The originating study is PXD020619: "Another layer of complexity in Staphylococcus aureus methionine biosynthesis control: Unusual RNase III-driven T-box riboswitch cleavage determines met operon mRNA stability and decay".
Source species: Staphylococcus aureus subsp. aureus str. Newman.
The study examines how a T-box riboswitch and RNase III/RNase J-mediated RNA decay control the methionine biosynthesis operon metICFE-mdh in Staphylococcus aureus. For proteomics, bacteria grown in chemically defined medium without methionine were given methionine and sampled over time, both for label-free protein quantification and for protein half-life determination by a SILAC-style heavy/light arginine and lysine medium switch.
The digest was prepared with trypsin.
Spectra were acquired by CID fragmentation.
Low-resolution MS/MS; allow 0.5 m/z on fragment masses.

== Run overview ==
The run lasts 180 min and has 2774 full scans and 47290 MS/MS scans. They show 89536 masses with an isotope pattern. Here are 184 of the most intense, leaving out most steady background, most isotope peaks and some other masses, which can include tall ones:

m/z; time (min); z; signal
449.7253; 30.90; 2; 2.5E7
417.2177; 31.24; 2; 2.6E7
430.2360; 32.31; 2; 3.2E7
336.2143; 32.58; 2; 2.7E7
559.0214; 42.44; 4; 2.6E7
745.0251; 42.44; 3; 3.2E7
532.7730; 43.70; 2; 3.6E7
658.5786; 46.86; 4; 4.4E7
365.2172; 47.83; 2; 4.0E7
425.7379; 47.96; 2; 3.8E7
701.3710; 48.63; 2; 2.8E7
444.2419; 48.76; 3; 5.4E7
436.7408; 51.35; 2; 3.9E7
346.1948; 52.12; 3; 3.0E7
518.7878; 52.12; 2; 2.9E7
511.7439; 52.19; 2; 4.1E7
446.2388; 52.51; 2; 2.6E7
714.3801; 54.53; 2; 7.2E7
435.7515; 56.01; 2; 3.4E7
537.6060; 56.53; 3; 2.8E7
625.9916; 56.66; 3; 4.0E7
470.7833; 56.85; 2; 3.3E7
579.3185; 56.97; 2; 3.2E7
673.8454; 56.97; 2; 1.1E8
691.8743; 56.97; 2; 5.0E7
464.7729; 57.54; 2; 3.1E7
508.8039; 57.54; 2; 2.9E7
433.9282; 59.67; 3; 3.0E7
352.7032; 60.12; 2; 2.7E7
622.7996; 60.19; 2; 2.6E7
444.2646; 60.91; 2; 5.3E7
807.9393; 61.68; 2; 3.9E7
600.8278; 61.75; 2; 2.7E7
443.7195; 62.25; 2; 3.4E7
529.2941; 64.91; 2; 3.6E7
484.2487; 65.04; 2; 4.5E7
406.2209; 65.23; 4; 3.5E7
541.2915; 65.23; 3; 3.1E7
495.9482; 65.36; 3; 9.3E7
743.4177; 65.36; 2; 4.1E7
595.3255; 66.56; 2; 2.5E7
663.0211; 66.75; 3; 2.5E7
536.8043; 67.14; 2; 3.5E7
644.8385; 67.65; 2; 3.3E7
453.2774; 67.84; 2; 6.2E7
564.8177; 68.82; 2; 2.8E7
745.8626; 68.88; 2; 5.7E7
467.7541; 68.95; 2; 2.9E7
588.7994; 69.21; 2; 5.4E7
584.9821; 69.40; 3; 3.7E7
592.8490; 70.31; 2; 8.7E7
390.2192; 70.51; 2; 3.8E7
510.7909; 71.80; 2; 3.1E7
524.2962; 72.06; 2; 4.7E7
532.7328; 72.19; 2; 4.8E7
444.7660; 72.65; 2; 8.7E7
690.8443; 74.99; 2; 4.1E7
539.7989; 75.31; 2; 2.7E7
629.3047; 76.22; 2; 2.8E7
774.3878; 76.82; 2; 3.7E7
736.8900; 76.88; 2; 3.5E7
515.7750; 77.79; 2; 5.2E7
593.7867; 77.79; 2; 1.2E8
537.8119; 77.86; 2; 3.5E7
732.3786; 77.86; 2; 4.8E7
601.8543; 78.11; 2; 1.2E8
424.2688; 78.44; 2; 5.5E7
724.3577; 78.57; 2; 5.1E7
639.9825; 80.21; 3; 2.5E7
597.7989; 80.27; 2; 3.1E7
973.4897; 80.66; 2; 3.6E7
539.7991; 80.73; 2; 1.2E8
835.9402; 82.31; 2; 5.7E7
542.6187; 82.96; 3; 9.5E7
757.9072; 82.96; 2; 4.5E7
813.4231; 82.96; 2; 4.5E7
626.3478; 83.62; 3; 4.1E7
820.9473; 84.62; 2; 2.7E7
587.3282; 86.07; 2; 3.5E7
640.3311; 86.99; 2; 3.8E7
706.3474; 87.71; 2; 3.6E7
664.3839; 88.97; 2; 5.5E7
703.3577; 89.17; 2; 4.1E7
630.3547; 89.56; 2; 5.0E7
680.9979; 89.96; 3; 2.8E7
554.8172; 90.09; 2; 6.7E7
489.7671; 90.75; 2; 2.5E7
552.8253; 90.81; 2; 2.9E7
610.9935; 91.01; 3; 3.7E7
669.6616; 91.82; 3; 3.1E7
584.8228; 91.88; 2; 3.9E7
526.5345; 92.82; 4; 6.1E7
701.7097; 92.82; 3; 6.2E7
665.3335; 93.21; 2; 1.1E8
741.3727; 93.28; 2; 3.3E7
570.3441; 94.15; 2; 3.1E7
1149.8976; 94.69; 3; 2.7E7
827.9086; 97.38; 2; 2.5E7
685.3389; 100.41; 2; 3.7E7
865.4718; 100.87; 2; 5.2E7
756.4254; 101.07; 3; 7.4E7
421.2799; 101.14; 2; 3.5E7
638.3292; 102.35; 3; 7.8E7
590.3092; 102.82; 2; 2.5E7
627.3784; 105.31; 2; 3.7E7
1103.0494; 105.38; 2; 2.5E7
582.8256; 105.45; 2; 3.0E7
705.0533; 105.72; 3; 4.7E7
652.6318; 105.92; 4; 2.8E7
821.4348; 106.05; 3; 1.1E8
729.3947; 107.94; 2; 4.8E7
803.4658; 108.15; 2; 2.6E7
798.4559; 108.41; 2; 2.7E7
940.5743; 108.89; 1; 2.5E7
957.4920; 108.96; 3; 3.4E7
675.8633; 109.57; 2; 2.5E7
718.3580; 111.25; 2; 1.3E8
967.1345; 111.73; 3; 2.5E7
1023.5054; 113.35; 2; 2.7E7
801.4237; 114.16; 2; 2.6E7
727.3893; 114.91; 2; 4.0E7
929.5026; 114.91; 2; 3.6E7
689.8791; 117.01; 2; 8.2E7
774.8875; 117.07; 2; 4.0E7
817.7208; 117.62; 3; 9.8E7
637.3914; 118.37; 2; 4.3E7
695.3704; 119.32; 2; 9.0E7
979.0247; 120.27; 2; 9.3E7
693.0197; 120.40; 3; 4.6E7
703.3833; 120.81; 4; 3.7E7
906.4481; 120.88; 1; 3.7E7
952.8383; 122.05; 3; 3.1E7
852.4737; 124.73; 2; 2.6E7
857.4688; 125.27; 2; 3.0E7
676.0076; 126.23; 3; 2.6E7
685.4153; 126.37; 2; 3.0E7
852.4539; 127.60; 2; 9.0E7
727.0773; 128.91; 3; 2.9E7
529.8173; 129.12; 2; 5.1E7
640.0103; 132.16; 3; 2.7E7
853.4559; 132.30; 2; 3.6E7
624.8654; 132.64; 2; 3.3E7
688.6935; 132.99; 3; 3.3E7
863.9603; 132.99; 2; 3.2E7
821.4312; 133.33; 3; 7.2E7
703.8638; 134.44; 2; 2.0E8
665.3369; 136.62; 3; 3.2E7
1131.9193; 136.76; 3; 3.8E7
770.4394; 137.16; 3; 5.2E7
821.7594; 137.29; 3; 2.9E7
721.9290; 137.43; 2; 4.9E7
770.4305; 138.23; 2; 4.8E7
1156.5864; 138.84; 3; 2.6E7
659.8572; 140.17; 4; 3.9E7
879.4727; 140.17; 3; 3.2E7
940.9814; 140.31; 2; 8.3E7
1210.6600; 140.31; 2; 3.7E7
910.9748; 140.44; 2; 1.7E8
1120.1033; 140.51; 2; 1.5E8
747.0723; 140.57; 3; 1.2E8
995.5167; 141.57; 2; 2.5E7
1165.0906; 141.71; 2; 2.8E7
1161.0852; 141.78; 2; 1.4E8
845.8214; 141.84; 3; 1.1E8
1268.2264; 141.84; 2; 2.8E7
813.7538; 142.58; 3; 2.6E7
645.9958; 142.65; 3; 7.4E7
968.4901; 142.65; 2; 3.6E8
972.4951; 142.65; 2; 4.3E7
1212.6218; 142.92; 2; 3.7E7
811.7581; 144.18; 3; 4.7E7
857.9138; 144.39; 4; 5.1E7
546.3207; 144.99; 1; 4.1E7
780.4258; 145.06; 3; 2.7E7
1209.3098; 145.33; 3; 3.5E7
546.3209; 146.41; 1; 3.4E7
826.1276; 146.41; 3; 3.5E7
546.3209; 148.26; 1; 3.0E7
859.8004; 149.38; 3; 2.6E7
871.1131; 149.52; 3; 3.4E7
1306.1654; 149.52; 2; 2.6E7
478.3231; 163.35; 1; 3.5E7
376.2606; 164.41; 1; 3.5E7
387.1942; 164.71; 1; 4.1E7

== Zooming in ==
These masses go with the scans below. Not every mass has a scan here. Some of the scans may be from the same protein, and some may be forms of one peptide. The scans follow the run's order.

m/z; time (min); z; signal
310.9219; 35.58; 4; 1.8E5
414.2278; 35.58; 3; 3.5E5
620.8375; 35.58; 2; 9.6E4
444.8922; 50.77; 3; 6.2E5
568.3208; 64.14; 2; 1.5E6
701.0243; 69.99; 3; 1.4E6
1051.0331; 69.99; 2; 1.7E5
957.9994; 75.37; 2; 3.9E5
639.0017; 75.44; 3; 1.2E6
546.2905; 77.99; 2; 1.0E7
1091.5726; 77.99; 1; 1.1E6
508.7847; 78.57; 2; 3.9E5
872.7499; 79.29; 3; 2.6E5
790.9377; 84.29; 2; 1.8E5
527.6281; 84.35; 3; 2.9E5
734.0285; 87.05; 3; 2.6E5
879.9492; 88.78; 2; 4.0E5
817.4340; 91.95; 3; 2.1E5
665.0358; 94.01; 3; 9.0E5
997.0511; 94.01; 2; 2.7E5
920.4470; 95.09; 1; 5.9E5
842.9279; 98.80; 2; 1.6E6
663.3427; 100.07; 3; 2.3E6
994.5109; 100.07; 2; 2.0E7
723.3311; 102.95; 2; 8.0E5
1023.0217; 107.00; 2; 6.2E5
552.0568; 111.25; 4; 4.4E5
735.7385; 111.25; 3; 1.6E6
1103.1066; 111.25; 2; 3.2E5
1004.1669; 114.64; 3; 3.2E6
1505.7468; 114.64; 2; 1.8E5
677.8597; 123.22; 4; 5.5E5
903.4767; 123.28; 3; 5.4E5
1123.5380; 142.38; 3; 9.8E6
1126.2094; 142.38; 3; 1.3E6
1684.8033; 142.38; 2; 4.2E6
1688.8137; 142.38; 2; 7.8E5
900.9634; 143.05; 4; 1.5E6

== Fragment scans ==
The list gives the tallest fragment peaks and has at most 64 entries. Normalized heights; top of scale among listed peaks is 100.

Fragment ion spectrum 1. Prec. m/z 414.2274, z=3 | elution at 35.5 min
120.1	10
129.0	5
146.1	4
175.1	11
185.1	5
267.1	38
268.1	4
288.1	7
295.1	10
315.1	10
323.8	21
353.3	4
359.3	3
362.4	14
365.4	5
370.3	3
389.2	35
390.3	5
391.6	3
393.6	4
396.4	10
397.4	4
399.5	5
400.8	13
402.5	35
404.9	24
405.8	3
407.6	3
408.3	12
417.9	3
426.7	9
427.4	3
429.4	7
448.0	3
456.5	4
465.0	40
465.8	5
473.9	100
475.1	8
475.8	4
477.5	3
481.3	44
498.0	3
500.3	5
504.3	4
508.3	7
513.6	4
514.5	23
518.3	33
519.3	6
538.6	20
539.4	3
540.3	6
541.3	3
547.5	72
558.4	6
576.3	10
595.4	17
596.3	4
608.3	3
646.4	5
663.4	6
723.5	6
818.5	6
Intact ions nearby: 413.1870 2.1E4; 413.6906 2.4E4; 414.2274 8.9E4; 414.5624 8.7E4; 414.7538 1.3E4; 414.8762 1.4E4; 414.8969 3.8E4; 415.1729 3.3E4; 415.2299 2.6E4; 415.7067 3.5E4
Best match: FFKGDKETLR (confident, 99%)
From: Bifunctional purine biosynthesis protein PurH (purH, A6QFT1)
Fragment annotation:
175.1: y1 +R
288.1: y2 +L
389.2: y3 +T
518.3: y4 +E
646.4: y5 +K
323.8: y5^2+
818.5: y7 +GD
473.9: y8^2+ +K
547.5: y9^2+ +F
295.1: b2 +FF
595.4: b5 +KGD
723.5: b6 +K
362.4: b6^2+
426.7: b7^2+ +E
400.8: y7-H2O^2+
267.1: a2
408.3: precursor-H2O^3+
120.1: imm. F
390.3: y3 iso1
519.3: y4 iso1
596.3: b5 iso1

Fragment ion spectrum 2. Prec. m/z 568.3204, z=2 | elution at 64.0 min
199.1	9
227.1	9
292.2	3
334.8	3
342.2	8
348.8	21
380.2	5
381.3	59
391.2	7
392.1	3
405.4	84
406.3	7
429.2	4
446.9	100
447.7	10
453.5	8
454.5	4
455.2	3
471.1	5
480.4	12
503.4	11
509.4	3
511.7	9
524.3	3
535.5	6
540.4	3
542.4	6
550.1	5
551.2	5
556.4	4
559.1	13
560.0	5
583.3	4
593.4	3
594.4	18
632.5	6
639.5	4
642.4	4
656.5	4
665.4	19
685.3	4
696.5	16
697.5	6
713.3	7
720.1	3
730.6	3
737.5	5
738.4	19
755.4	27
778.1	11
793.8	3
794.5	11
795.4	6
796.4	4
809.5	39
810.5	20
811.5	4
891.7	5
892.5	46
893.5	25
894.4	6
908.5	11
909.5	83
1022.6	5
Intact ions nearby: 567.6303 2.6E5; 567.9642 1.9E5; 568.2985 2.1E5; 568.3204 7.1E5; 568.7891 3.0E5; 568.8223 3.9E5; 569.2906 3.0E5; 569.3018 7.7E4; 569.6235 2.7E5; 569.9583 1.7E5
Best match: ILDEANVPVR[Label:13C(6)15N(4)] (confident, 99%)
From: Bifunctional purine biosynthesis protein PurH (purH, A6QFT1)
Fragment annotation:
381.3: y3 +PVR[Label:13C(6)15N(4)]
480.4: y4 +V
594.4: y5 +N
665.4: y6 +A
794.5: y7 +E
909.5: y8 +D
1022.6: y9 +L
511.7: y9^2+
227.1: b2 +IL
342.2: b3 +D
471.1: b4 +E
542.4: b5 +A
656.5: b6 +N
755.4: b7 +V
892.5: y8-NH3
524.3: b5-H2O
737.5: b7-H2O
738.4: b7-NH3
199.1: a2
559.1: precursor-H2O^2+
795.4: y7 iso1
893.5: y8-NH3 iso1

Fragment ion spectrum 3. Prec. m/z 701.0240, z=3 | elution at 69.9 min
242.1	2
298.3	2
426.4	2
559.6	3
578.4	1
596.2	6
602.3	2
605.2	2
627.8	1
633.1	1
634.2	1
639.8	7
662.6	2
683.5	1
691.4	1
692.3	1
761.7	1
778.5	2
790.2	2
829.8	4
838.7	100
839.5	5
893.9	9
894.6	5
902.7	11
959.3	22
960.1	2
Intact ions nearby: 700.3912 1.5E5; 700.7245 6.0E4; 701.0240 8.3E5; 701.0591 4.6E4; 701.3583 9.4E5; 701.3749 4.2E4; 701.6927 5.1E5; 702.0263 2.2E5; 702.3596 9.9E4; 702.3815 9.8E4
Best match: AIIQPGGSIKDQDSIDMANK (confident, 99%)
From: Bifunctional purine biosynthesis protein PurH (purH, A6QFT1)
Fragment annotation:
578.4: y5
778.5: y7 +SI
790.2: y15^2+
838.7: y16^2+ +P
902.7: y17^2+ +Q
959.3: y18^2+ +I
639.8: y18^3+
298.3: b3 +AII
426.4: b4 +Q
662.6: b13^2+
893.9: y17-H2O^2+ or y17-NH3^2+

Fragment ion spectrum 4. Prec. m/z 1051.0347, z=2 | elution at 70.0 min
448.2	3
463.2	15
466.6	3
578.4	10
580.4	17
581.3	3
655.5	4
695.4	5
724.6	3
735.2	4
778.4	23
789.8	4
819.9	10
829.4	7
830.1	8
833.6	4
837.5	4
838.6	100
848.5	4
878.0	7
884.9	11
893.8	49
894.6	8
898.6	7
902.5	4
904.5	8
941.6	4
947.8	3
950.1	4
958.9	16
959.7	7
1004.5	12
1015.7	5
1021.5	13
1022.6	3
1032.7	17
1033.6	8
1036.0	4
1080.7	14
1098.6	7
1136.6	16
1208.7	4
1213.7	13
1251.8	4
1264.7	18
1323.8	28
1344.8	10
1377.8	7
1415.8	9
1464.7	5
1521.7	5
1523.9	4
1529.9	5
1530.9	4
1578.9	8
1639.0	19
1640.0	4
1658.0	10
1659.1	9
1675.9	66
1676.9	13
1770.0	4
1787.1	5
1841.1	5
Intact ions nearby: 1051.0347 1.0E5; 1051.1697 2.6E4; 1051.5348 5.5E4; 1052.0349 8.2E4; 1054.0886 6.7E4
Same neutral mass as scan 3, at another charge and at about the same time. The peaks in common include that scan's y5, y7, y16^2+, y17^2+ and y18^2+.
Best match: AIIQPGGSIKDQDSIDMANK (confident, 99%)
From: Bifunctional purine biosynthesis protein PurH (purH, A6QFT1)
Fragment annotation:
463.2: y4
578.4: y5 +D
778.4: y7 +SI
1021.5: y9 +QD
1136.6: y10 +D
1264.7: y11 +K
1377.8: y12 +I
1464.7: y13 +S
1578.9: y15 +GG
1675.9: y16 +P
838.6: y16^2+
902.5: y17^2+ +Q
958.9: y18^2+ +I
1015.7: y19^2+ +I
580.4: b6
724.6: b8 +GS
837.5: b9 +I
1080.7: b11 +KD
1208.7: b12 +Q
1323.8: b13 +D
1523.9: b15 +SI
1639.0: b16 +D
1770.0: b17 +M
1841.1: b18 +A
1004.5: y9-NH3
893.8: y17-H2O^2+
950.1: y18-H2O^2+
581.3: b6 iso1
1022.6: y9 iso1
1640.0: b16 iso1
1676.9: y16 iso1

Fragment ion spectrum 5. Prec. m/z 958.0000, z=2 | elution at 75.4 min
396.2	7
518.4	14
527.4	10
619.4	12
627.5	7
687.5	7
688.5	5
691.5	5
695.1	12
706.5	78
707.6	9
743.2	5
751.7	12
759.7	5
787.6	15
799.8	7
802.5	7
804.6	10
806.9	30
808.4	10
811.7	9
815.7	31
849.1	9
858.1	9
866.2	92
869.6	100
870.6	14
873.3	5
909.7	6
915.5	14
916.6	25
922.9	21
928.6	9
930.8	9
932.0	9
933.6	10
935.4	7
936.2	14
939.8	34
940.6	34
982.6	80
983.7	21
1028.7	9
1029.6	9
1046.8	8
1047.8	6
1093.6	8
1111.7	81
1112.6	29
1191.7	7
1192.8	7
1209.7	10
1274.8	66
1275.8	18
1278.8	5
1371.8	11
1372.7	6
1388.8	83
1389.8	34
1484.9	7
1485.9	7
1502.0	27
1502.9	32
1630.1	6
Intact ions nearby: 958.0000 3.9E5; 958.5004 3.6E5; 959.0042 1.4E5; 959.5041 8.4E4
Best match: ALTQLNYELYSTGGTKR (confident, 99%)
From: Bifunctional purine biosynthesis protein PurH (purH, A6QFT1)
Fragment annotation:
518.4: y5
619.4: y6 +T
706.5: y7 +S
869.6: y8 +Y
982.6: y9 +L
1111.7: y10 +E
1274.8: y11 +Y
1388.8: y12 +N
695.1: y12^2+
1502.0: y13 +L
751.7: y13^2+
1630.1: y14 +Q
815.7: y14^2+
866.2: y15^2+ +T
922.9: y16^2+ +L
527.4: b5
804.6: b7 +NY
933.6: b8 +E
1046.8: b9 +L
1209.7: b10 +Y
1093.6: y10-H2O
1371.8: y12-NH3
1484.9: y13-NH3
396.2: b4-H2O
787.6: b7-NH3
915.5: b8-H2O
916.6: b8-NH3
1028.7: b9-H2O
1029.6: b9-NH3
1191.7: b10-H2O
1192.8: b10-NH3
1278.8: b11-H2O
707.6: y7 iso1
870.6: y8 iso1
983.7: y9 iso1
1047.8: b9 iso1
1112.6: y10 iso1
1275.8: y11 iso1
1372.7: y12-NH3 iso1
1389.8: y12 iso1
1485.9: y13-NH3 iso1
1502.9: y13 iso1

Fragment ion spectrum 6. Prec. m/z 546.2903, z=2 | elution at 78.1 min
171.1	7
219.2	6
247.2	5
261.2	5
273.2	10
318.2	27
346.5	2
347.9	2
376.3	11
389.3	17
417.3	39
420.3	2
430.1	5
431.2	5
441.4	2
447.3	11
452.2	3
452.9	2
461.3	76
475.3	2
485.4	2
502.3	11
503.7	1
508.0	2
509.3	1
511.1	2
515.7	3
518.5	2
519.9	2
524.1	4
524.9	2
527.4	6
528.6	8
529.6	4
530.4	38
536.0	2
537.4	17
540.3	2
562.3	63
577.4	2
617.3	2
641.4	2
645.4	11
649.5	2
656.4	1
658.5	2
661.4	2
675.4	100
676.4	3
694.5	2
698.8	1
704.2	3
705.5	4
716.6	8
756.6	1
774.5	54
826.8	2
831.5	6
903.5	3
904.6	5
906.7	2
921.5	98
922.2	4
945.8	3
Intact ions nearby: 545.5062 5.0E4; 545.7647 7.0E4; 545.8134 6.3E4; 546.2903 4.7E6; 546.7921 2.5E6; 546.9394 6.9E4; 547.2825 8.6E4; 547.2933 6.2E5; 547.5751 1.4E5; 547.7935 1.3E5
Best match: AVFVLDADNK (confident, 99%)
From: Thiol peroxidase (tpx, A0A0H3K8R4)
Fragment annotation:
261.2: y2 +NK
376.3: y3 +D
447.3: y4 +A
562.3: y5 +D
675.4: y6 +L
774.5: y7 +V
921.5: y8 +F
461.3: y8^2+
171.1: b2 +AV
318.2: b3 +F
417.3: b4 +V
530.4: b5 +L
645.4: b6 +D
716.6: b7 +A
831.5: b8 +D
903.5: y8-H2O
904.6: y8-NH3
389.3: a4
537.4: precursor-H2O^2+
676.4: y6 iso1

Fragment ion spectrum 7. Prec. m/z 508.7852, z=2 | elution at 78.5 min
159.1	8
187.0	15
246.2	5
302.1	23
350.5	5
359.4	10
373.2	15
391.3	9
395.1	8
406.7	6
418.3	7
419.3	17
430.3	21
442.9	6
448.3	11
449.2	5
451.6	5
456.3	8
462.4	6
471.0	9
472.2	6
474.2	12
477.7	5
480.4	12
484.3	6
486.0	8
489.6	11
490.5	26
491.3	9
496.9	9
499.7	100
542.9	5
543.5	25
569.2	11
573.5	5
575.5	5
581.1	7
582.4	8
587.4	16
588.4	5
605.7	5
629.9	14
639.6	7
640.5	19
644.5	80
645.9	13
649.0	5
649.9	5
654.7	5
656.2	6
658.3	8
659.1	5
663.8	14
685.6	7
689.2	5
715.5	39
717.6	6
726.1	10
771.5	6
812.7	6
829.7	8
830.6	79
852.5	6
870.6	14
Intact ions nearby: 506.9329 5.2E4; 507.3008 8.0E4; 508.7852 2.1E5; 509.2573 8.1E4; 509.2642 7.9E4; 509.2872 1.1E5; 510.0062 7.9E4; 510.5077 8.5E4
Best match: DADATLALVK (confident, 99%)
From: Bifunctional purine biosynthesis protein PurH (purH, A6QFT1)
Fragment annotation:
246.2: y2 +VK
359.4: y3 +L
430.3: y4 +A
543.5: y5 +L
644.5: y6 +T
715.5: y7 +A
830.6: y8 +D
187.0: b2 +DA
302.1: b3 +D
373.2: b4 +A
474.2: b5 +T
587.4: b6 +L
658.3: b7 +A
771.5: b8 +L
870.6: b9 +V
812.7: y8-H2O
456.3: b5-H2O
569.2: b6-H2O
852.5: b9-H2O
159.1: a2
499.7: precursor-H2O^2+
588.4: b6 iso1

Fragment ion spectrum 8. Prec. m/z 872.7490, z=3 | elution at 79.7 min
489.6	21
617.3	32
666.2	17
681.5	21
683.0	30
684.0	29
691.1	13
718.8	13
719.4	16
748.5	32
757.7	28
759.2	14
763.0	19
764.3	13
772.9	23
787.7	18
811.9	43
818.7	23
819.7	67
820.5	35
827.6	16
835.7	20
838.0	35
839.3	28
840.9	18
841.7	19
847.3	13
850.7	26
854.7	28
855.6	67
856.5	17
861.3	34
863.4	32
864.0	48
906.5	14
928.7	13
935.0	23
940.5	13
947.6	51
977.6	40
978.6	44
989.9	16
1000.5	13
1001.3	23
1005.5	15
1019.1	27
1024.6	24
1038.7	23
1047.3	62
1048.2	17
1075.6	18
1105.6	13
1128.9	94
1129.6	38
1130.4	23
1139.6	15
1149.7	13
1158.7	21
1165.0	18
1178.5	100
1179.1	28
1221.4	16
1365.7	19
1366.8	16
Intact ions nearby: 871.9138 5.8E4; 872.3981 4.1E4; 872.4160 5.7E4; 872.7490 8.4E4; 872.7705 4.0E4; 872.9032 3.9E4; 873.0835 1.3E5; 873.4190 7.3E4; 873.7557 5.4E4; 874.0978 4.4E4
Best match: MKQQNYINETQYQQAMSQLNR (confident, 99%)
From: Monofunctional glycosyltransferase (mgt, A6QI56)
Fragment annotation:
617.3: y5
748.5: y6 +M
819.7: y7 +A
947.6: y8 +Q
1075.6: y9 +Q
1179.1: y19^2+
906.5: b7
1149.7: b9 +NE
835.7: b13^2+
935.0: b15^2+ +QA
1000.5: b16^2+ +M
1165.0: b19^2+ +SQL
820.5: y7 iso1

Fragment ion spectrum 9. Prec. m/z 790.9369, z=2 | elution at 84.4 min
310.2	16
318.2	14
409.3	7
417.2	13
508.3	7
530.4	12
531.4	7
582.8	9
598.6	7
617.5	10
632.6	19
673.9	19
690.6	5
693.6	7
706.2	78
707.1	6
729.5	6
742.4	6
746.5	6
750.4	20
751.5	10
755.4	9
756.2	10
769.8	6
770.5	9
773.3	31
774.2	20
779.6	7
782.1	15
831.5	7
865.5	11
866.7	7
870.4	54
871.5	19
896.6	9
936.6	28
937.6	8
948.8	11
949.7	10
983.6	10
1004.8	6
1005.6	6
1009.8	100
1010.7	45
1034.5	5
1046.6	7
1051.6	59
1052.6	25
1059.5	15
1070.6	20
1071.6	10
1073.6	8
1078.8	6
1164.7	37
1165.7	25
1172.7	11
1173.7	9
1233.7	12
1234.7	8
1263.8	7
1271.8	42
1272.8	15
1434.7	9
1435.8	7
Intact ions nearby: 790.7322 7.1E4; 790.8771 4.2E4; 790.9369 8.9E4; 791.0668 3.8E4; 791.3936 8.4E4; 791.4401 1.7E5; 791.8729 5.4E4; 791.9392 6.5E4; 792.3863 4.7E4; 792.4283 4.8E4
Compared with scan 6, the neutral mass is about 489.29 Da heavier. Shared peaks include scan 6's b3, b4, b5 and b8. Shifted by that mass: that scan's y2 to 750.4 (y6 here), y3 to 865.5 (y7 here), y4 to 936.6 (y8 here), y5 to 1051.6 (y9 here), y6 to 1164.7 (y10 here).
Best match: AVFVLDADNKVVYK (confident, 99%)
From: Thiol peroxidase (tpx, A0A0H3K8R4)
Fragment annotation:
310.2: y2 +YK
409.3: y3 +V
508.3: y4 +V
750.4: y6 +NK
865.5: y7 +D
936.6: y8 +A
1051.6: y9 +D
1164.7: y10 +L
582.8: y10^2+
1263.8: y11 +V
632.6: y11^2+
706.2: y12^2+ +F
755.4: y13^2+ +V
318.2: b3 +AVF
417.2: b4 +V
530.4: b5 +L
831.5: b8 +DAD
1073.6: b10 +NK
1172.7: b11 +V
1271.8: b12 +V
1434.7: b13 +Y
1034.5: y9-NH3
746.5: y13-H2O^2+
617.5: a6
782.1: precursor-H2O^2+
751.5: y6 iso1
937.6: y8 iso1
1052.6: y9 iso1
1165.7: y10 iso1
1173.7: b11 iso1
1272.8: b12 iso1
1435.8: b13 iso1

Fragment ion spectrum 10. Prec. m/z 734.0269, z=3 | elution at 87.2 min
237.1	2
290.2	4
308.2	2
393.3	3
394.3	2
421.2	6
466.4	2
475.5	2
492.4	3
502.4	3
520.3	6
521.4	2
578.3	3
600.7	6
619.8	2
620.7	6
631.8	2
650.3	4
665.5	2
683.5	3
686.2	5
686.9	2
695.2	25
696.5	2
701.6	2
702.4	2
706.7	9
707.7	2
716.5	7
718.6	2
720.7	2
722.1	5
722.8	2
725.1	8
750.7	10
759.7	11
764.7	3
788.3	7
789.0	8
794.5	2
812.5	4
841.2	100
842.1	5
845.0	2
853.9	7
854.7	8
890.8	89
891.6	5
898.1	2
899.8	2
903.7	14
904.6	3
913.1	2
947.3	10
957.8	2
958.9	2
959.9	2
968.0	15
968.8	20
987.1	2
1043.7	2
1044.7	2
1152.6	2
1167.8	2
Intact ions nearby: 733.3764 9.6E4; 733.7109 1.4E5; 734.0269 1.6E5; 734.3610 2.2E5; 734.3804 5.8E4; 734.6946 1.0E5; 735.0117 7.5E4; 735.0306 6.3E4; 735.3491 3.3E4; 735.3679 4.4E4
Best match: GSYIVYEPFVHPETDKYR (fairly confident, 90%)
From: Propeptide, PepSY amd peptidase M4 (NWMN_1639, A0A0H3K8T7)
Fragment annotation:
841.2: y13^2+
890.8: y14^2+ +V
947.3: y15^2+ +I
308.2: b3 +GSY
421.2: b4 +I
520.3: b5 +V
683.5: b6 +Y
812.5: b7 +E
578.3: b10^2+ +PFV
290.2: b3-H2O
502.4: b5-H2O
695.2: y11^2+ or b12^2+
759.7: y12^2+ or b13^2+
521.4: b5 iso1

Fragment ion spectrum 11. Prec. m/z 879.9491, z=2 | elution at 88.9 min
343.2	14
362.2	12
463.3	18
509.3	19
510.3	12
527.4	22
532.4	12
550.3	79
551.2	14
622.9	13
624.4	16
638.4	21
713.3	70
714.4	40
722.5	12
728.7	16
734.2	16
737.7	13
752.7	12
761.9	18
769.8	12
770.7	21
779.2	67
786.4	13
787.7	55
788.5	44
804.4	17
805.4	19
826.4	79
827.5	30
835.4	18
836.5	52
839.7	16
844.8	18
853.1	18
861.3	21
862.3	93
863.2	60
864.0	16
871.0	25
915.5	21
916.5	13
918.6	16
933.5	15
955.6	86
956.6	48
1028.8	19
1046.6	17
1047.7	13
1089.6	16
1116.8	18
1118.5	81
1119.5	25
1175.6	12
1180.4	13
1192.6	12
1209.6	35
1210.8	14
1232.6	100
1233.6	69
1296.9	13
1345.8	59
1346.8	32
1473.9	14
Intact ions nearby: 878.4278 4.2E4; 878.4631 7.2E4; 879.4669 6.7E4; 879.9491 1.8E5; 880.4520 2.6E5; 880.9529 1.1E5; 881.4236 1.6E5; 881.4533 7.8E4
Relative to scan 5, this peptide measures about 156.10 Da lighter. Recurring here: scan 5's b5, b7, b8, b9 and b10. Shifted by that mass: scan 5's y5 to 362.2 (y4 here), y6 to 463.3 (y5 here), y7 to 550.3 (y6 here), y8 to 713.3 (y7 here), y9 to 826.4 (y8 here).
Best match: ALTQLNYELYSTGGTK (confident, 99%)
From: Bifunctional purine biosynthesis protein PurH (purH, A6QFT1)
Fragment annotation:
362.2: y4
463.3: y5 +T
550.3: y6 +S
713.3: y7 +Y
826.4: y8 +L
955.6: y9 +E
1118.5: y10 +Y
1232.6: y11 +N
1345.8: y12 +L
527.4: b5
804.4: b7 +NY
933.5: b8 +E
1046.6: b9 +L
1209.6: b10 +Y
509.3: b5-H2O
624.4: b6-NH3
786.4: b7-H2O
915.5: b8-H2O
1192.6: b10-NH3
871.0: precursor-H2O^2+
551.2: y6 iso1
714.4: y7 iso1
827.5: y8 iso1
956.6: y9 iso1
1047.7: b9 iso1
1119.5: y10 iso1
1233.6: y11 iso1
1346.8: y12 iso1

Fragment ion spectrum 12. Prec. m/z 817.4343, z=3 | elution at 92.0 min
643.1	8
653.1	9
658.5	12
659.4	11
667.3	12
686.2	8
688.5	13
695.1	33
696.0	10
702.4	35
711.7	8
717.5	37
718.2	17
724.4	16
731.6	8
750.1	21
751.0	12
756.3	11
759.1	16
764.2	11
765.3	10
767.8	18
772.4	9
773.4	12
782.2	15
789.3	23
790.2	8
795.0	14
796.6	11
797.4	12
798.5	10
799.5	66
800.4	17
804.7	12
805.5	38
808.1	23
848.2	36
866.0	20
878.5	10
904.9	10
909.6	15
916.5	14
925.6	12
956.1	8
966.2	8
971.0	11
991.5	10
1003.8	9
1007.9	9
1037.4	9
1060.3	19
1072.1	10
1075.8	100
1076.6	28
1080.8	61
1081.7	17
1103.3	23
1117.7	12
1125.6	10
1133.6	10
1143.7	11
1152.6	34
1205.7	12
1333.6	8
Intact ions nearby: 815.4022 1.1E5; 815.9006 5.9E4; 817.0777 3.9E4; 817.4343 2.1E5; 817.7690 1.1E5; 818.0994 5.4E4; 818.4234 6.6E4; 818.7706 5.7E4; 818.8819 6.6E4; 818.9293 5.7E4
Best match: ALFSTISDRDVQGGSTITQQVVK (confident, 99%)
From: Monofunctional glycosyltransferase (mgt, A6QI56)
Fragment annotation:
702.4: y6
916.5: y8 +TI
1003.8: y9 +S
1117.7: y11 +GG
909.6: y17^2+
966.2: y18^2+ +I
1133.6: y21^2+ +FST
991.5: b9
1205.7: b11 +DV
1333.6: b12 +Q
667.3: b12^2+
724.4: b14^2+ +GG
767.8: b15^2+ +S
925.6: b18^2+ +TIT
1103.3: b21^2+ +QQV
1152.6: b22^2+ +V
797.4: y7-H2O
866.0: y16^2+ or b17-H2O^2+

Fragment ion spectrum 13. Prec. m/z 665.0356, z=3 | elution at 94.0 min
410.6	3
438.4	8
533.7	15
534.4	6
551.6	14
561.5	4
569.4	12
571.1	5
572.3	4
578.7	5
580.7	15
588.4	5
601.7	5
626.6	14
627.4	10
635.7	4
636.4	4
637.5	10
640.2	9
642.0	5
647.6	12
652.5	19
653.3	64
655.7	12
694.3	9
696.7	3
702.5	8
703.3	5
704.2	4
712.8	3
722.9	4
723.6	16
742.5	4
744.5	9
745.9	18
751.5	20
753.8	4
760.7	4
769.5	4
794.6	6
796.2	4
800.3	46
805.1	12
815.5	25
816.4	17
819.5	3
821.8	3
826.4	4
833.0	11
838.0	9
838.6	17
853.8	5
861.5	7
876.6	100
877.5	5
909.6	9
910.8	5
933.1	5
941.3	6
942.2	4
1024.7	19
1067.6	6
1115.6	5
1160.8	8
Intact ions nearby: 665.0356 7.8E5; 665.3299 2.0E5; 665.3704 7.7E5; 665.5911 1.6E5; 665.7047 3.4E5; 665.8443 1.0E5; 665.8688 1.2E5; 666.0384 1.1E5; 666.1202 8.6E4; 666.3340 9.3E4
Best match: QLSYNNIK[Label:13C(6)15N(2)]DADATLALVK[Label:13C(6)15N(2)] (confident, 99%)
From: Bifunctional purine biosynthesis protein PurH (purH, A6QFT1)
Fragment annotation:
438.4: y4
551.6: y5 +L
652.5: y6 +T
723.6: y7 +A
838.6: y8 +D
909.6: y9 +A
1024.7: y10 +D
1160.8: y11 +K[Label:13C(6)15N(2)]
637.5: y12^2+ +I
751.5: y14^2+ +NN
833.0: y15^2+ +Y
876.6: y16^2+ +S
933.1: y17^2+ +L
588.4: b5-H2O
702.5: b6-H2O
815.5: b7-H2O
569.4: b10-H2O^2+
805.1: b15-H2O^2+
816.4: b7-H2O iso1

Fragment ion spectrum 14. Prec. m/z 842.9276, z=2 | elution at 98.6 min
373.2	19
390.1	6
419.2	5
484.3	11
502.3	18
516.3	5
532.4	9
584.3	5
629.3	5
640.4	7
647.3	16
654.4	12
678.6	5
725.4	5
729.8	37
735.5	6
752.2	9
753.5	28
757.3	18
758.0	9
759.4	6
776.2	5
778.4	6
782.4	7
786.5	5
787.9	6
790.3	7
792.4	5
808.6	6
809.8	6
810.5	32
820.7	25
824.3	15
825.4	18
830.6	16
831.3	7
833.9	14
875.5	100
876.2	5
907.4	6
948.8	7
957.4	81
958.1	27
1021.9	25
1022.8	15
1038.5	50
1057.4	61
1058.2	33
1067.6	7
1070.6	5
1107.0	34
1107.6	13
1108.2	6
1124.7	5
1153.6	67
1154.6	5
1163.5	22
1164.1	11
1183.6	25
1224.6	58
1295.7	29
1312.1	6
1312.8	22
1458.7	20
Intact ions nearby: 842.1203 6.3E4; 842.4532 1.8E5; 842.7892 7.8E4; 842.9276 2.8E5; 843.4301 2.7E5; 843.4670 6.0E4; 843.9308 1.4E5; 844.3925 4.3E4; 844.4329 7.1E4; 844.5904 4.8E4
Best match: ILYAADYPYIEPEK (confident, 99%)
From: Amidohydrolase family protein (NWMN_2479, A0A0H3KJ04)
Fragment annotation:
373.2: y3 +PEK
502.3: y4 +E
778.4: y6 +YI
875.5: y7 +P
1038.5: y8 +Y
1153.6: y9 +D
1224.6: y10 +A
1295.7: y11 +A
1458.7: y12 +Y
729.8: y12^2+
786.5: y13^2+ +L
532.4: b5
647.3: b6 +D
810.5: b7 +Y
907.4: b8 +P
1070.6: b9 +Y
1183.6: b10 +I
1312.8: b11 +E
484.3: y4-H2O
629.3: b6-H2O
792.4: b7-H2O
782.4: a7
833.9: precursor-H2O^2+
1154.6: y9 iso1

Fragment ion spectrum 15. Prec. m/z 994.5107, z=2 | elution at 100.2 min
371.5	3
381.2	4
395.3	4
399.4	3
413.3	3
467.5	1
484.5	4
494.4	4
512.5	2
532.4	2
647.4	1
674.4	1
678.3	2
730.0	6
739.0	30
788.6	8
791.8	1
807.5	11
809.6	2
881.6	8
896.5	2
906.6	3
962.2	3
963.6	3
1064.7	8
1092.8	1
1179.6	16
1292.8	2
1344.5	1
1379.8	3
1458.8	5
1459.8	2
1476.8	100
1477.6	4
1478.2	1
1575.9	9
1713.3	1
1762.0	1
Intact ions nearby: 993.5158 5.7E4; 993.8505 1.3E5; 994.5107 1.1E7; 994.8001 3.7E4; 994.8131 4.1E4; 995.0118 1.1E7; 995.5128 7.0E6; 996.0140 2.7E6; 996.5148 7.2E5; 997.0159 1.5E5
Best match: LISVVPSIDTGVC[Carbamidomethyl]DQQTR (confident, 99%)
From: Thiol peroxidase (tpx, A0A0H3K8R4)
Fragment annotation:
532.4: y4
647.4: y5 +D
807.5: y6 +C[Carbamidomethyl]
906.6: y7 +V
963.6: y8 +G
1064.7: y9 +T
1179.6: y10 +D
1379.8: y12 +SI
1476.8: y13 +P
739.0: y13^2+
1575.9: y14 +V
788.6: y14^2+
1762.0: y16 +SV
881.6: y16^2+
413.3: b4
512.5: b5 +V
809.6: b8 +PSI
1458.8: y13-H2O
730.0: y13-H2O^2+
395.3: b4-H2O
494.4: b5-H2O
484.5: a5

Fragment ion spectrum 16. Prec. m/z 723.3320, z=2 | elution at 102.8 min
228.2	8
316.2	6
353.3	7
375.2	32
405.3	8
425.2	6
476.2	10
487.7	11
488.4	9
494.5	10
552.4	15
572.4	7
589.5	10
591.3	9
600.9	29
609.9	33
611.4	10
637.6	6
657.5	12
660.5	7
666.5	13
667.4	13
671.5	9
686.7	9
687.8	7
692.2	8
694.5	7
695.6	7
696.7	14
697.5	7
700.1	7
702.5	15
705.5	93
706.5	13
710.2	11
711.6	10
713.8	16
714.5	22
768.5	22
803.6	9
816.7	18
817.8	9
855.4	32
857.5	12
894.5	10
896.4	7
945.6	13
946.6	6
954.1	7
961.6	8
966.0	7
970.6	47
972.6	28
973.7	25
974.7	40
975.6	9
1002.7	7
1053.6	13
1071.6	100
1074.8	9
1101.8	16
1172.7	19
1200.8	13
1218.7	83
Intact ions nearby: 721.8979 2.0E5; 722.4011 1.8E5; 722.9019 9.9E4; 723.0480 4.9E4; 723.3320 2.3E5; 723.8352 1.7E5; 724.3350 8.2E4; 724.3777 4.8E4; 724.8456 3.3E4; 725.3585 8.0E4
Best match: NLFTDSTDFTER (fairly confident, 90%)
Fragment annotation:
405.3: y3 +TER
552.4: y4 +F
667.4: y5 +D
768.5: y6 +T
855.4: y7 +S
970.6: y8 +D
1071.6: y9 +T
1218.7: y10 +F
609.9: y10^2+
666.5: y11^2+ +L
228.2: b2 +NL
375.2: b3 +F
476.2: b4 +T
591.3: b5 +D
894.5: b8 +STD
1053.6: y9-H2O
660.5: b6-H2O
714.5: precursor-H2O^2+

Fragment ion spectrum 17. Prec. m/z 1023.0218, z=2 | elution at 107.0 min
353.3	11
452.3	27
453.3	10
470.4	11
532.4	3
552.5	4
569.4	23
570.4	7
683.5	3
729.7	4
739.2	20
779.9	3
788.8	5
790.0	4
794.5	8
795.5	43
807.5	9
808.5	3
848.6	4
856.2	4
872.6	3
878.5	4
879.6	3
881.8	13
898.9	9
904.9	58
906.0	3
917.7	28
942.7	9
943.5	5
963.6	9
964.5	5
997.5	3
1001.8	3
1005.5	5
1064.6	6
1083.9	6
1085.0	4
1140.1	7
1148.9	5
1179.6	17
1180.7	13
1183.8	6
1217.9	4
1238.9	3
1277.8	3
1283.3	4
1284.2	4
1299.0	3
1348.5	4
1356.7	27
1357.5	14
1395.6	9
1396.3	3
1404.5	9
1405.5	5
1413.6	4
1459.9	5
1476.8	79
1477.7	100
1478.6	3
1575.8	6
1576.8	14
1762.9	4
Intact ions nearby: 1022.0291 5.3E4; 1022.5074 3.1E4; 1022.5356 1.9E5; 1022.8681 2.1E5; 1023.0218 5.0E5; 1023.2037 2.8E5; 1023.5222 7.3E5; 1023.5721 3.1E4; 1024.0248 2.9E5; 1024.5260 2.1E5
Against scan 15, the neutral mass is about 57.02 Da heavier. Shared peaks include that scan's y4, y6, y8, y10, y13, y13^2+, y14 and y16^2+. Shifted by that mass: that scan's b4 to 470.4, b5 to 569.4.
Best match: [Carbamidomethyl]-LISVVPSIDTGVC[Carbamidomethyl]DQQTR (leaning, 65%)
From: Thiol peroxidase (tpx, A0A0H3K8R4), if the peptide is right
Fragment annotation:
532.4: y4
807.5: y6 +C[Carbamidomethyl]D
963.6: y8 +GV
1179.6: y10 +DT
1476.8: y13 +PSI
739.2: y13^2+
1575.8: y14 +V
881.8: y16^2+ +SV
470.4: b4
569.4: b5 +V
1238.9: b12
353.3: b3-H2O
452.3: b4-H2O
848.6: b8-H2O
453.3: b4-H2O iso1
570.4: b5 iso1
808.5: y6 iso1
964.5: y8 iso1
1180.7: y10 iso1

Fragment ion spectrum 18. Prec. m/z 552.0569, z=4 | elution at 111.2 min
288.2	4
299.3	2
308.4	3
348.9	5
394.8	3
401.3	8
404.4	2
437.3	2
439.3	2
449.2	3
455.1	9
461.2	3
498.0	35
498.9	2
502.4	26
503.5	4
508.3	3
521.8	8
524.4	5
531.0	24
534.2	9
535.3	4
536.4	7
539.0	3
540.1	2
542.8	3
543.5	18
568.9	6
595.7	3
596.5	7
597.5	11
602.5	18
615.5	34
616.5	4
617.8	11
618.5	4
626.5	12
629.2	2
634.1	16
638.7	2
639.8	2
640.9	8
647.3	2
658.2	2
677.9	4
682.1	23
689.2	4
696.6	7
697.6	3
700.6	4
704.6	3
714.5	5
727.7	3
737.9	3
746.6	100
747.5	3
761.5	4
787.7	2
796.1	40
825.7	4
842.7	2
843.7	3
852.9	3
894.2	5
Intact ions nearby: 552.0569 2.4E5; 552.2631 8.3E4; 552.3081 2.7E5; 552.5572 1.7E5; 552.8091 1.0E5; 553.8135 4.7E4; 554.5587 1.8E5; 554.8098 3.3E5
Best match: HVTTIVHPADYQEVLTLLR (confident, 99%)
From: Bifunctional purine biosynthesis protein PurH (purH, A6QFT1)
Fragment annotation:
288.2: y2 +LR
401.3: y3 +L
502.4: y4 +T
615.5: y5 +L
714.5: y6 +V
439.3: b4
617.8: b11^2+
682.1: b12^2+ +Q
455.1: b12^3+
746.6: b13^2+ +E
498.0: b13^3+
796.1: b14^2+ +V
531.0: b14^3+
602.5: b16^3+ +LT
597.5: y5-H2O
534.2: b5-H2O
503.5: y4 iso1
535.3: b5-H2O iso1
616.5: y5 iso1

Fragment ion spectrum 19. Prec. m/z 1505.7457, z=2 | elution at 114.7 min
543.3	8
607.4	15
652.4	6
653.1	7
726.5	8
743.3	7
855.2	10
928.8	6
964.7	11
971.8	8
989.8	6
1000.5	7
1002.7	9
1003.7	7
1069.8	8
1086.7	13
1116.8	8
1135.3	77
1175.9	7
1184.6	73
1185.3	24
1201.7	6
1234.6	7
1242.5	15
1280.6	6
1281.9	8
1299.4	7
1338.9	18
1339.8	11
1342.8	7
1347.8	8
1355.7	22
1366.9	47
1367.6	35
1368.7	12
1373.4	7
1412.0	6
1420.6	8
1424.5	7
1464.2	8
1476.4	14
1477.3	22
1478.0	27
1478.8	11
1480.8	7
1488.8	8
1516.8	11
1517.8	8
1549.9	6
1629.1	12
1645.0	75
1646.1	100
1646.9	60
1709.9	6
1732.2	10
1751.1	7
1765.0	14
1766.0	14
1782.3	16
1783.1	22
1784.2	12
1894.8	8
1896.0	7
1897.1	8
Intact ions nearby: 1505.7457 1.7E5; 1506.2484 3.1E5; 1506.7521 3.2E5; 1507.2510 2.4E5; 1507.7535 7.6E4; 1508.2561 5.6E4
Best match: TAENLDVPIYLHPAPVNSDIYQSYYK (fairly confident, 90%)
From: Amidohydrolase family protein (NWMN_2479, A0A0H3KJ04)
Fragment annotation:
964.7: y7
1280.6: y10 +NSD
1645.0: y14
1894.8: y16 +LH
1355.7: y23^2+
743.3: b7
1116.8: b10 +PIY
1366.9: b12 +LH
1464.2: b13 +P
543.3: y4-NH3
1765.0: y15-NH3
726.5: b7-NH3
1516.8: b14-H2O
1201.7: a11
1338.9: a12
1766.0: y15-NH3 iso1
1896.0: y16 iso1

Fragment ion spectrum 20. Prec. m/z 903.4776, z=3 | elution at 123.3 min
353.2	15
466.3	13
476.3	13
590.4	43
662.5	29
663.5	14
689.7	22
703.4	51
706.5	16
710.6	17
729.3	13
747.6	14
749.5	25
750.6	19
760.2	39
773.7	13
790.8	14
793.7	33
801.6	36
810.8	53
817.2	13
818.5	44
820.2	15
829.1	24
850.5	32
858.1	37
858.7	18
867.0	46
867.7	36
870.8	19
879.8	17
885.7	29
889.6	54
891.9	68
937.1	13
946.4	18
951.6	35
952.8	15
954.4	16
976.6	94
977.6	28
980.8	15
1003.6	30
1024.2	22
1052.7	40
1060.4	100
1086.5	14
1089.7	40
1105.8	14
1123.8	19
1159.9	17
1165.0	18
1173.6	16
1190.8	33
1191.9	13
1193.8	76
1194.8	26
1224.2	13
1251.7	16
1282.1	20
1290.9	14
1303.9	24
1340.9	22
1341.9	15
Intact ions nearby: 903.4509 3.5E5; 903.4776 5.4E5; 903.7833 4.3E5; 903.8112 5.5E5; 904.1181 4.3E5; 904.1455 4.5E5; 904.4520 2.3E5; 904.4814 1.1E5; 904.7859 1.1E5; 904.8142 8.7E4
Best match: KFNSDASKEEGIVLTISADLPFAQK (confident, 99%)
From: Thiol peroxidase (tpx, A0A0H3K8R4)
Fragment annotation:
590.4: y5
818.5: y7 +DL
889.6: y8 +A
976.6: y9 +S
1089.7: y10 +I
1190.8: y11 +T
1303.9: y12 +L
1290.9: y24^2+
760.2: b14^2+
810.8: b15^2+ +T
867.0: b16^2+ +I
946.4: b18^2+ +SA
1003.6: b19^2+ +D
1060.4: b20^2+ +L
476.3: y4-NH3
801.6: b15-H2O^2+
858.1: b16-H2O^2+
937.1: b18-H2O^2+
703.4: y6 or b13^2+
977.6: y9 iso1
1191.9: y11 iso1

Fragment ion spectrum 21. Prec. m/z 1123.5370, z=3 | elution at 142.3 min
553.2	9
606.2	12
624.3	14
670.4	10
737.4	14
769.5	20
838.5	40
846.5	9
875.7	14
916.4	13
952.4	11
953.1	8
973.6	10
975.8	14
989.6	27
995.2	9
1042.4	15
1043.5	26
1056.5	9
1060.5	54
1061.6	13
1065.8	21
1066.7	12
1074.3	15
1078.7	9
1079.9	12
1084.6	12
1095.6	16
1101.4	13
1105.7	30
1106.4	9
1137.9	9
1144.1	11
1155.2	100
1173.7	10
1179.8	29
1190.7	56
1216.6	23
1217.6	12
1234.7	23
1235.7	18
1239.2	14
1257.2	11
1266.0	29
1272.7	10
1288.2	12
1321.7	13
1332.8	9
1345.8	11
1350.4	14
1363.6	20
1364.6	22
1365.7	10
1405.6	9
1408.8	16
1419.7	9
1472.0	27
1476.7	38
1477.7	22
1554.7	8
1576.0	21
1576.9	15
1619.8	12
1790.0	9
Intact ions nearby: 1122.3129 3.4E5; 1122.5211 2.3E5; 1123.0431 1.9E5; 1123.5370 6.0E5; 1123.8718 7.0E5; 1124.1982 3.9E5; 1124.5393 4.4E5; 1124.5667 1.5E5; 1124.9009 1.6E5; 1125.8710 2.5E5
Best match: GQQINEGDFAPDFTVLDNDLNQVTLADYAGK (confident, 99%)
From: Thiol peroxidase (tpx, A0A0H3K8R4)
Fragment annotation:
553.2: y5
624.3: y6 +A
737.4: y7 +L
838.5: y8 +T
1065.8: y10 +QV
1179.8: y11 +N
875.7: y16^2+
975.8: y18^2+ +TV
1155.2: y21^2+ +PDF
1190.7: y22^2+ +A
1321.7: y24^2+ +DF
1350.4: y25^2+ +G
1472.0: y27^2+ +NE
670.4: b6
989.6: b9 +GDF
1060.5: b10 +A
1272.7: b12 +PD
1419.7: b13 +F
1619.8: b15 +TV
1095.6: b20^2+
1216.6: b22^2+ +NQ
1408.8: b26^2+
1043.5: b10-NH3
1257.2: b23-H2O^2+
1061.6: b10 iso1
1066.7: y10 iso1

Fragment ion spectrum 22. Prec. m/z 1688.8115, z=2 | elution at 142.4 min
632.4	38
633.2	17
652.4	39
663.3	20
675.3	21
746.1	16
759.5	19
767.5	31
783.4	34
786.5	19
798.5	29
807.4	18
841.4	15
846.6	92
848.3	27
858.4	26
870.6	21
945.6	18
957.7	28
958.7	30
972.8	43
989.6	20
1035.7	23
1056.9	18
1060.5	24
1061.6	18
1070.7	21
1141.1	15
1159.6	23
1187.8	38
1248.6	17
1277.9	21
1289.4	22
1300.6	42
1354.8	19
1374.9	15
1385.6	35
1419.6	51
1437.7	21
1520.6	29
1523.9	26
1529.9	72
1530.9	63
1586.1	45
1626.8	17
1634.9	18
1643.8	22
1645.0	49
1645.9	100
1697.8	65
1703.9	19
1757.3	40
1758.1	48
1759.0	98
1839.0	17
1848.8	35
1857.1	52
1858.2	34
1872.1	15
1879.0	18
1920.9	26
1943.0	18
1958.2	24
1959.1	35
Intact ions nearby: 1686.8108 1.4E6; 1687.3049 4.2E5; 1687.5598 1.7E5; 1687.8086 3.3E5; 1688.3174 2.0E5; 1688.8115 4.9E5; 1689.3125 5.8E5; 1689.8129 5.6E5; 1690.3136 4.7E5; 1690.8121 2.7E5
Compared with scan 21, this peptide measures about 8.02 Da heavier. Shared peaks include scan 21's b9, b10 and b13. Shifted by that mass: that scan's y6 to 632.4, y8 to 846.6, y11 to 1187.8.
Best match: GQQINEGDFAPDFTVLDNDLNQVTLADYAGK[Label:13C(6)15N(2)] (fairly confident, 90%)
From: Thiol peroxidase (tpx, A0A0H3K8R4)
Fragment annotation:
632.4: y6
846.6: y8 +TL
945.6: y9 +V
1187.8: y11 +NQ
1300.6: y12 +L
1529.9: y14 +ND
1645.0: y15 +D
1758.1: y16 +L
1857.1: y17 +V
1958.2: y18 +T
989.6: b9
1060.5: b10 +A
1419.6: b13 +PDF
1520.6: b14 +T
1626.8: y15-H2O
1839.0: y17-H2O
652.4: b6-H2O
633.2: y6 iso1
1061.6: b10 iso1
1530.9: y14 iso1
1858.2: y17 iso1
1959.1: y18 iso1

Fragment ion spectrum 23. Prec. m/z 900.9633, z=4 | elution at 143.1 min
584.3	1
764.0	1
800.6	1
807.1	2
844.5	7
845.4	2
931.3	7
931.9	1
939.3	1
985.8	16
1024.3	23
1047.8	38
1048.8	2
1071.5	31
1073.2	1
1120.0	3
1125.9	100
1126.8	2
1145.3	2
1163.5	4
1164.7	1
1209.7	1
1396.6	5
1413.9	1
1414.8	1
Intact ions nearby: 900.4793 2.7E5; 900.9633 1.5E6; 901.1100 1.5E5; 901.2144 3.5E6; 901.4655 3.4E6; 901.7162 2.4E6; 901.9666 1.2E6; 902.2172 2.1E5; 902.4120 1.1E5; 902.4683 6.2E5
Best match: ILYAADYPYIEPEKLGVFLDELGLTDEEKEK (fairly confident, 90%)
From: Amidohydrolase family protein (NWMN_2479, A0A0H3KJ04)
Fragment annotation:
1145.3: y20^2+
807.1: y21^3+ +E
844.5: y22^3+ +I
1396.6: y24^2+ +PY
931.3: y24^3+
985.8: y25^3+ +Y
1024.3: y26^3+ +D
1047.8: y27^3+ +A
1071.5: y28^3+ +A
1125.9: y29^3+ +Y
1163.5: y30^3+ +L

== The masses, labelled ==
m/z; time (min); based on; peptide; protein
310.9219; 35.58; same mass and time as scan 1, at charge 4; FFKGDKETLR; purH
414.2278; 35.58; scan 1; FFKGDKETLR; purH
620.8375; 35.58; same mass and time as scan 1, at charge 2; FFKGDKETLR; purH
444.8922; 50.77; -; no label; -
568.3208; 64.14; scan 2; ILDEANVPVR[Label:13C(6)15N(4)]; purH
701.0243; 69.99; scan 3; AIIQPGGSIKDQDSIDMANK; purH
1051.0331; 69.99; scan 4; AIIQPGGSIKDQDSIDMANK; purH
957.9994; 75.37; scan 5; ALTQLNYELYSTGGTKR; purH
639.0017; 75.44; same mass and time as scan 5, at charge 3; ALTQLNYELYSTGGTKR; purH
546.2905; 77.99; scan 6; AVFVLDADNK; tpx
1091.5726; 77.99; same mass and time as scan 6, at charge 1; AVFVLDADNK; tpx
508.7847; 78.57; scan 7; DADATLALVK; purH
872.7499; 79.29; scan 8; MKQQNYINETQYQQAMSQLNR; mgt
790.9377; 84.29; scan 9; AVFVLDADNKVVYK; tpx
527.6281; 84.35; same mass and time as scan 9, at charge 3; AVFVLDADNKVVYK; tpx
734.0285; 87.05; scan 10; GSYIVYEPFVHPETDKYR; Propeptide, PepSY amd peptidase M4 (A0A0H3K8T7)
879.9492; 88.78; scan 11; ALTQLNYELYSTGGTK; purH
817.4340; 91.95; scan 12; ALFSTISDRDVQGGSTITQQVVK; mgt
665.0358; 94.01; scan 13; QLSYNNIK[Label:13C(6)15N(2)]DADATLALVK[Label:13C(6)15N(2)]; purH
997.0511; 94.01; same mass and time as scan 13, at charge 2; QLSYNNIK[Label:13C(6)15N(2)]DADATLALVK[Label:13C(6)15N(2)]; purH
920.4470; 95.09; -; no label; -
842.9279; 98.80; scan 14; ILYAADYPYIEPEK; Amidohydrolase family protein (A0A0H3KJ04)
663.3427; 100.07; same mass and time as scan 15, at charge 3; LISVVPSIDTGVC[Carbamidomethyl]DQQTR; tpx
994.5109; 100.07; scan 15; LISVVPSIDTGVC[Carbamidomethyl]DQQTR; tpx
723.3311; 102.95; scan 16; NLFTDSTDFTER; -
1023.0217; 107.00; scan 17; [Carbamidomethyl]-LISVVPSIDTGVC[Carbamidomethyl]DQQTR (uncertain); tpx, if the peptide is right
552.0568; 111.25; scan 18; HVTTIVHPADYQEVLTLLR; purH
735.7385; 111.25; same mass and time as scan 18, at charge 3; HVTTIVHPADYQEVLTLLR; purH
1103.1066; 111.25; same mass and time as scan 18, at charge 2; HVTTIVHPADYQEVLTLLR; purH
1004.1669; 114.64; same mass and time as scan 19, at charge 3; TAENLDVPIYLHPAPVNSDIYQSYYK; Amidohydrolase family protein (A0A0H3KJ04)
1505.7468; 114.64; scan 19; TAENLDVPIYLHPAPVNSDIYQSYYK; Amidohydrolase family protein (A0A0H3KJ04)
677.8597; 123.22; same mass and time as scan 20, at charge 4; KFNSDASKEEGIVLTISADLPFAQK; tpx
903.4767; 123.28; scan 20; KFNSDASKEEGIVLTISADLPFAQK; tpx
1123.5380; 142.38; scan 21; GQQINEGDFAPDFTVLDNDLNQVTLADYAGK; tpx
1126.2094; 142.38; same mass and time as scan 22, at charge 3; GQQINEGDFAPDFTVLDNDLNQVTLADYAGK[Label:13C(6)15N(2)]; tpx
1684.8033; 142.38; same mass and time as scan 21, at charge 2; GQQINEGDFAPDFTVLDNDLNQVTLADYAGK; tpx
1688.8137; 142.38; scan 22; GQQINEGDFAPDFTVLDNDLNQVTLADYAGK[Label:13C(6)15N(2)]; tpx
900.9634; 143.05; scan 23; ILYAADYPYIEPEKLGVFLDELGLTDEEKEK; Amidohydrolase family protein (A0A0H3KJ04)

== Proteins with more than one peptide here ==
- Scans 1, 2, 3, 4, 5, 7, 11, 13 and 18: 8 peptides of Bifunctional purine biosynthesis protein PurH (purH, A6QFT1). These scans cover residues 20-46, 139-157, 187-196, 227-244 and 458-477 of its 492 residues.
- Scans 6, 9, 15, 20, 21 and 22: 5 peptides of Thiol peroxidase (tpx, A0A0H3K8R4). These scans cover residues 15-45, 48-90 and 129-142 of its 164 residues. Scan 17 may belong here too.
- Scans 8 and 12: 2 peptides of Monofunctional glycosyltransferase (mgt, A6QI56). These scans cover residues 118-140 and 249-269 of its 269 residues.
- Scans 14, 19 and 23: 3 peptides of Amidohydrolase family protein (NWMN_2479, A0A0H3KJ04). These scans cover residues 160-185 and 290-320 of its 336 residues.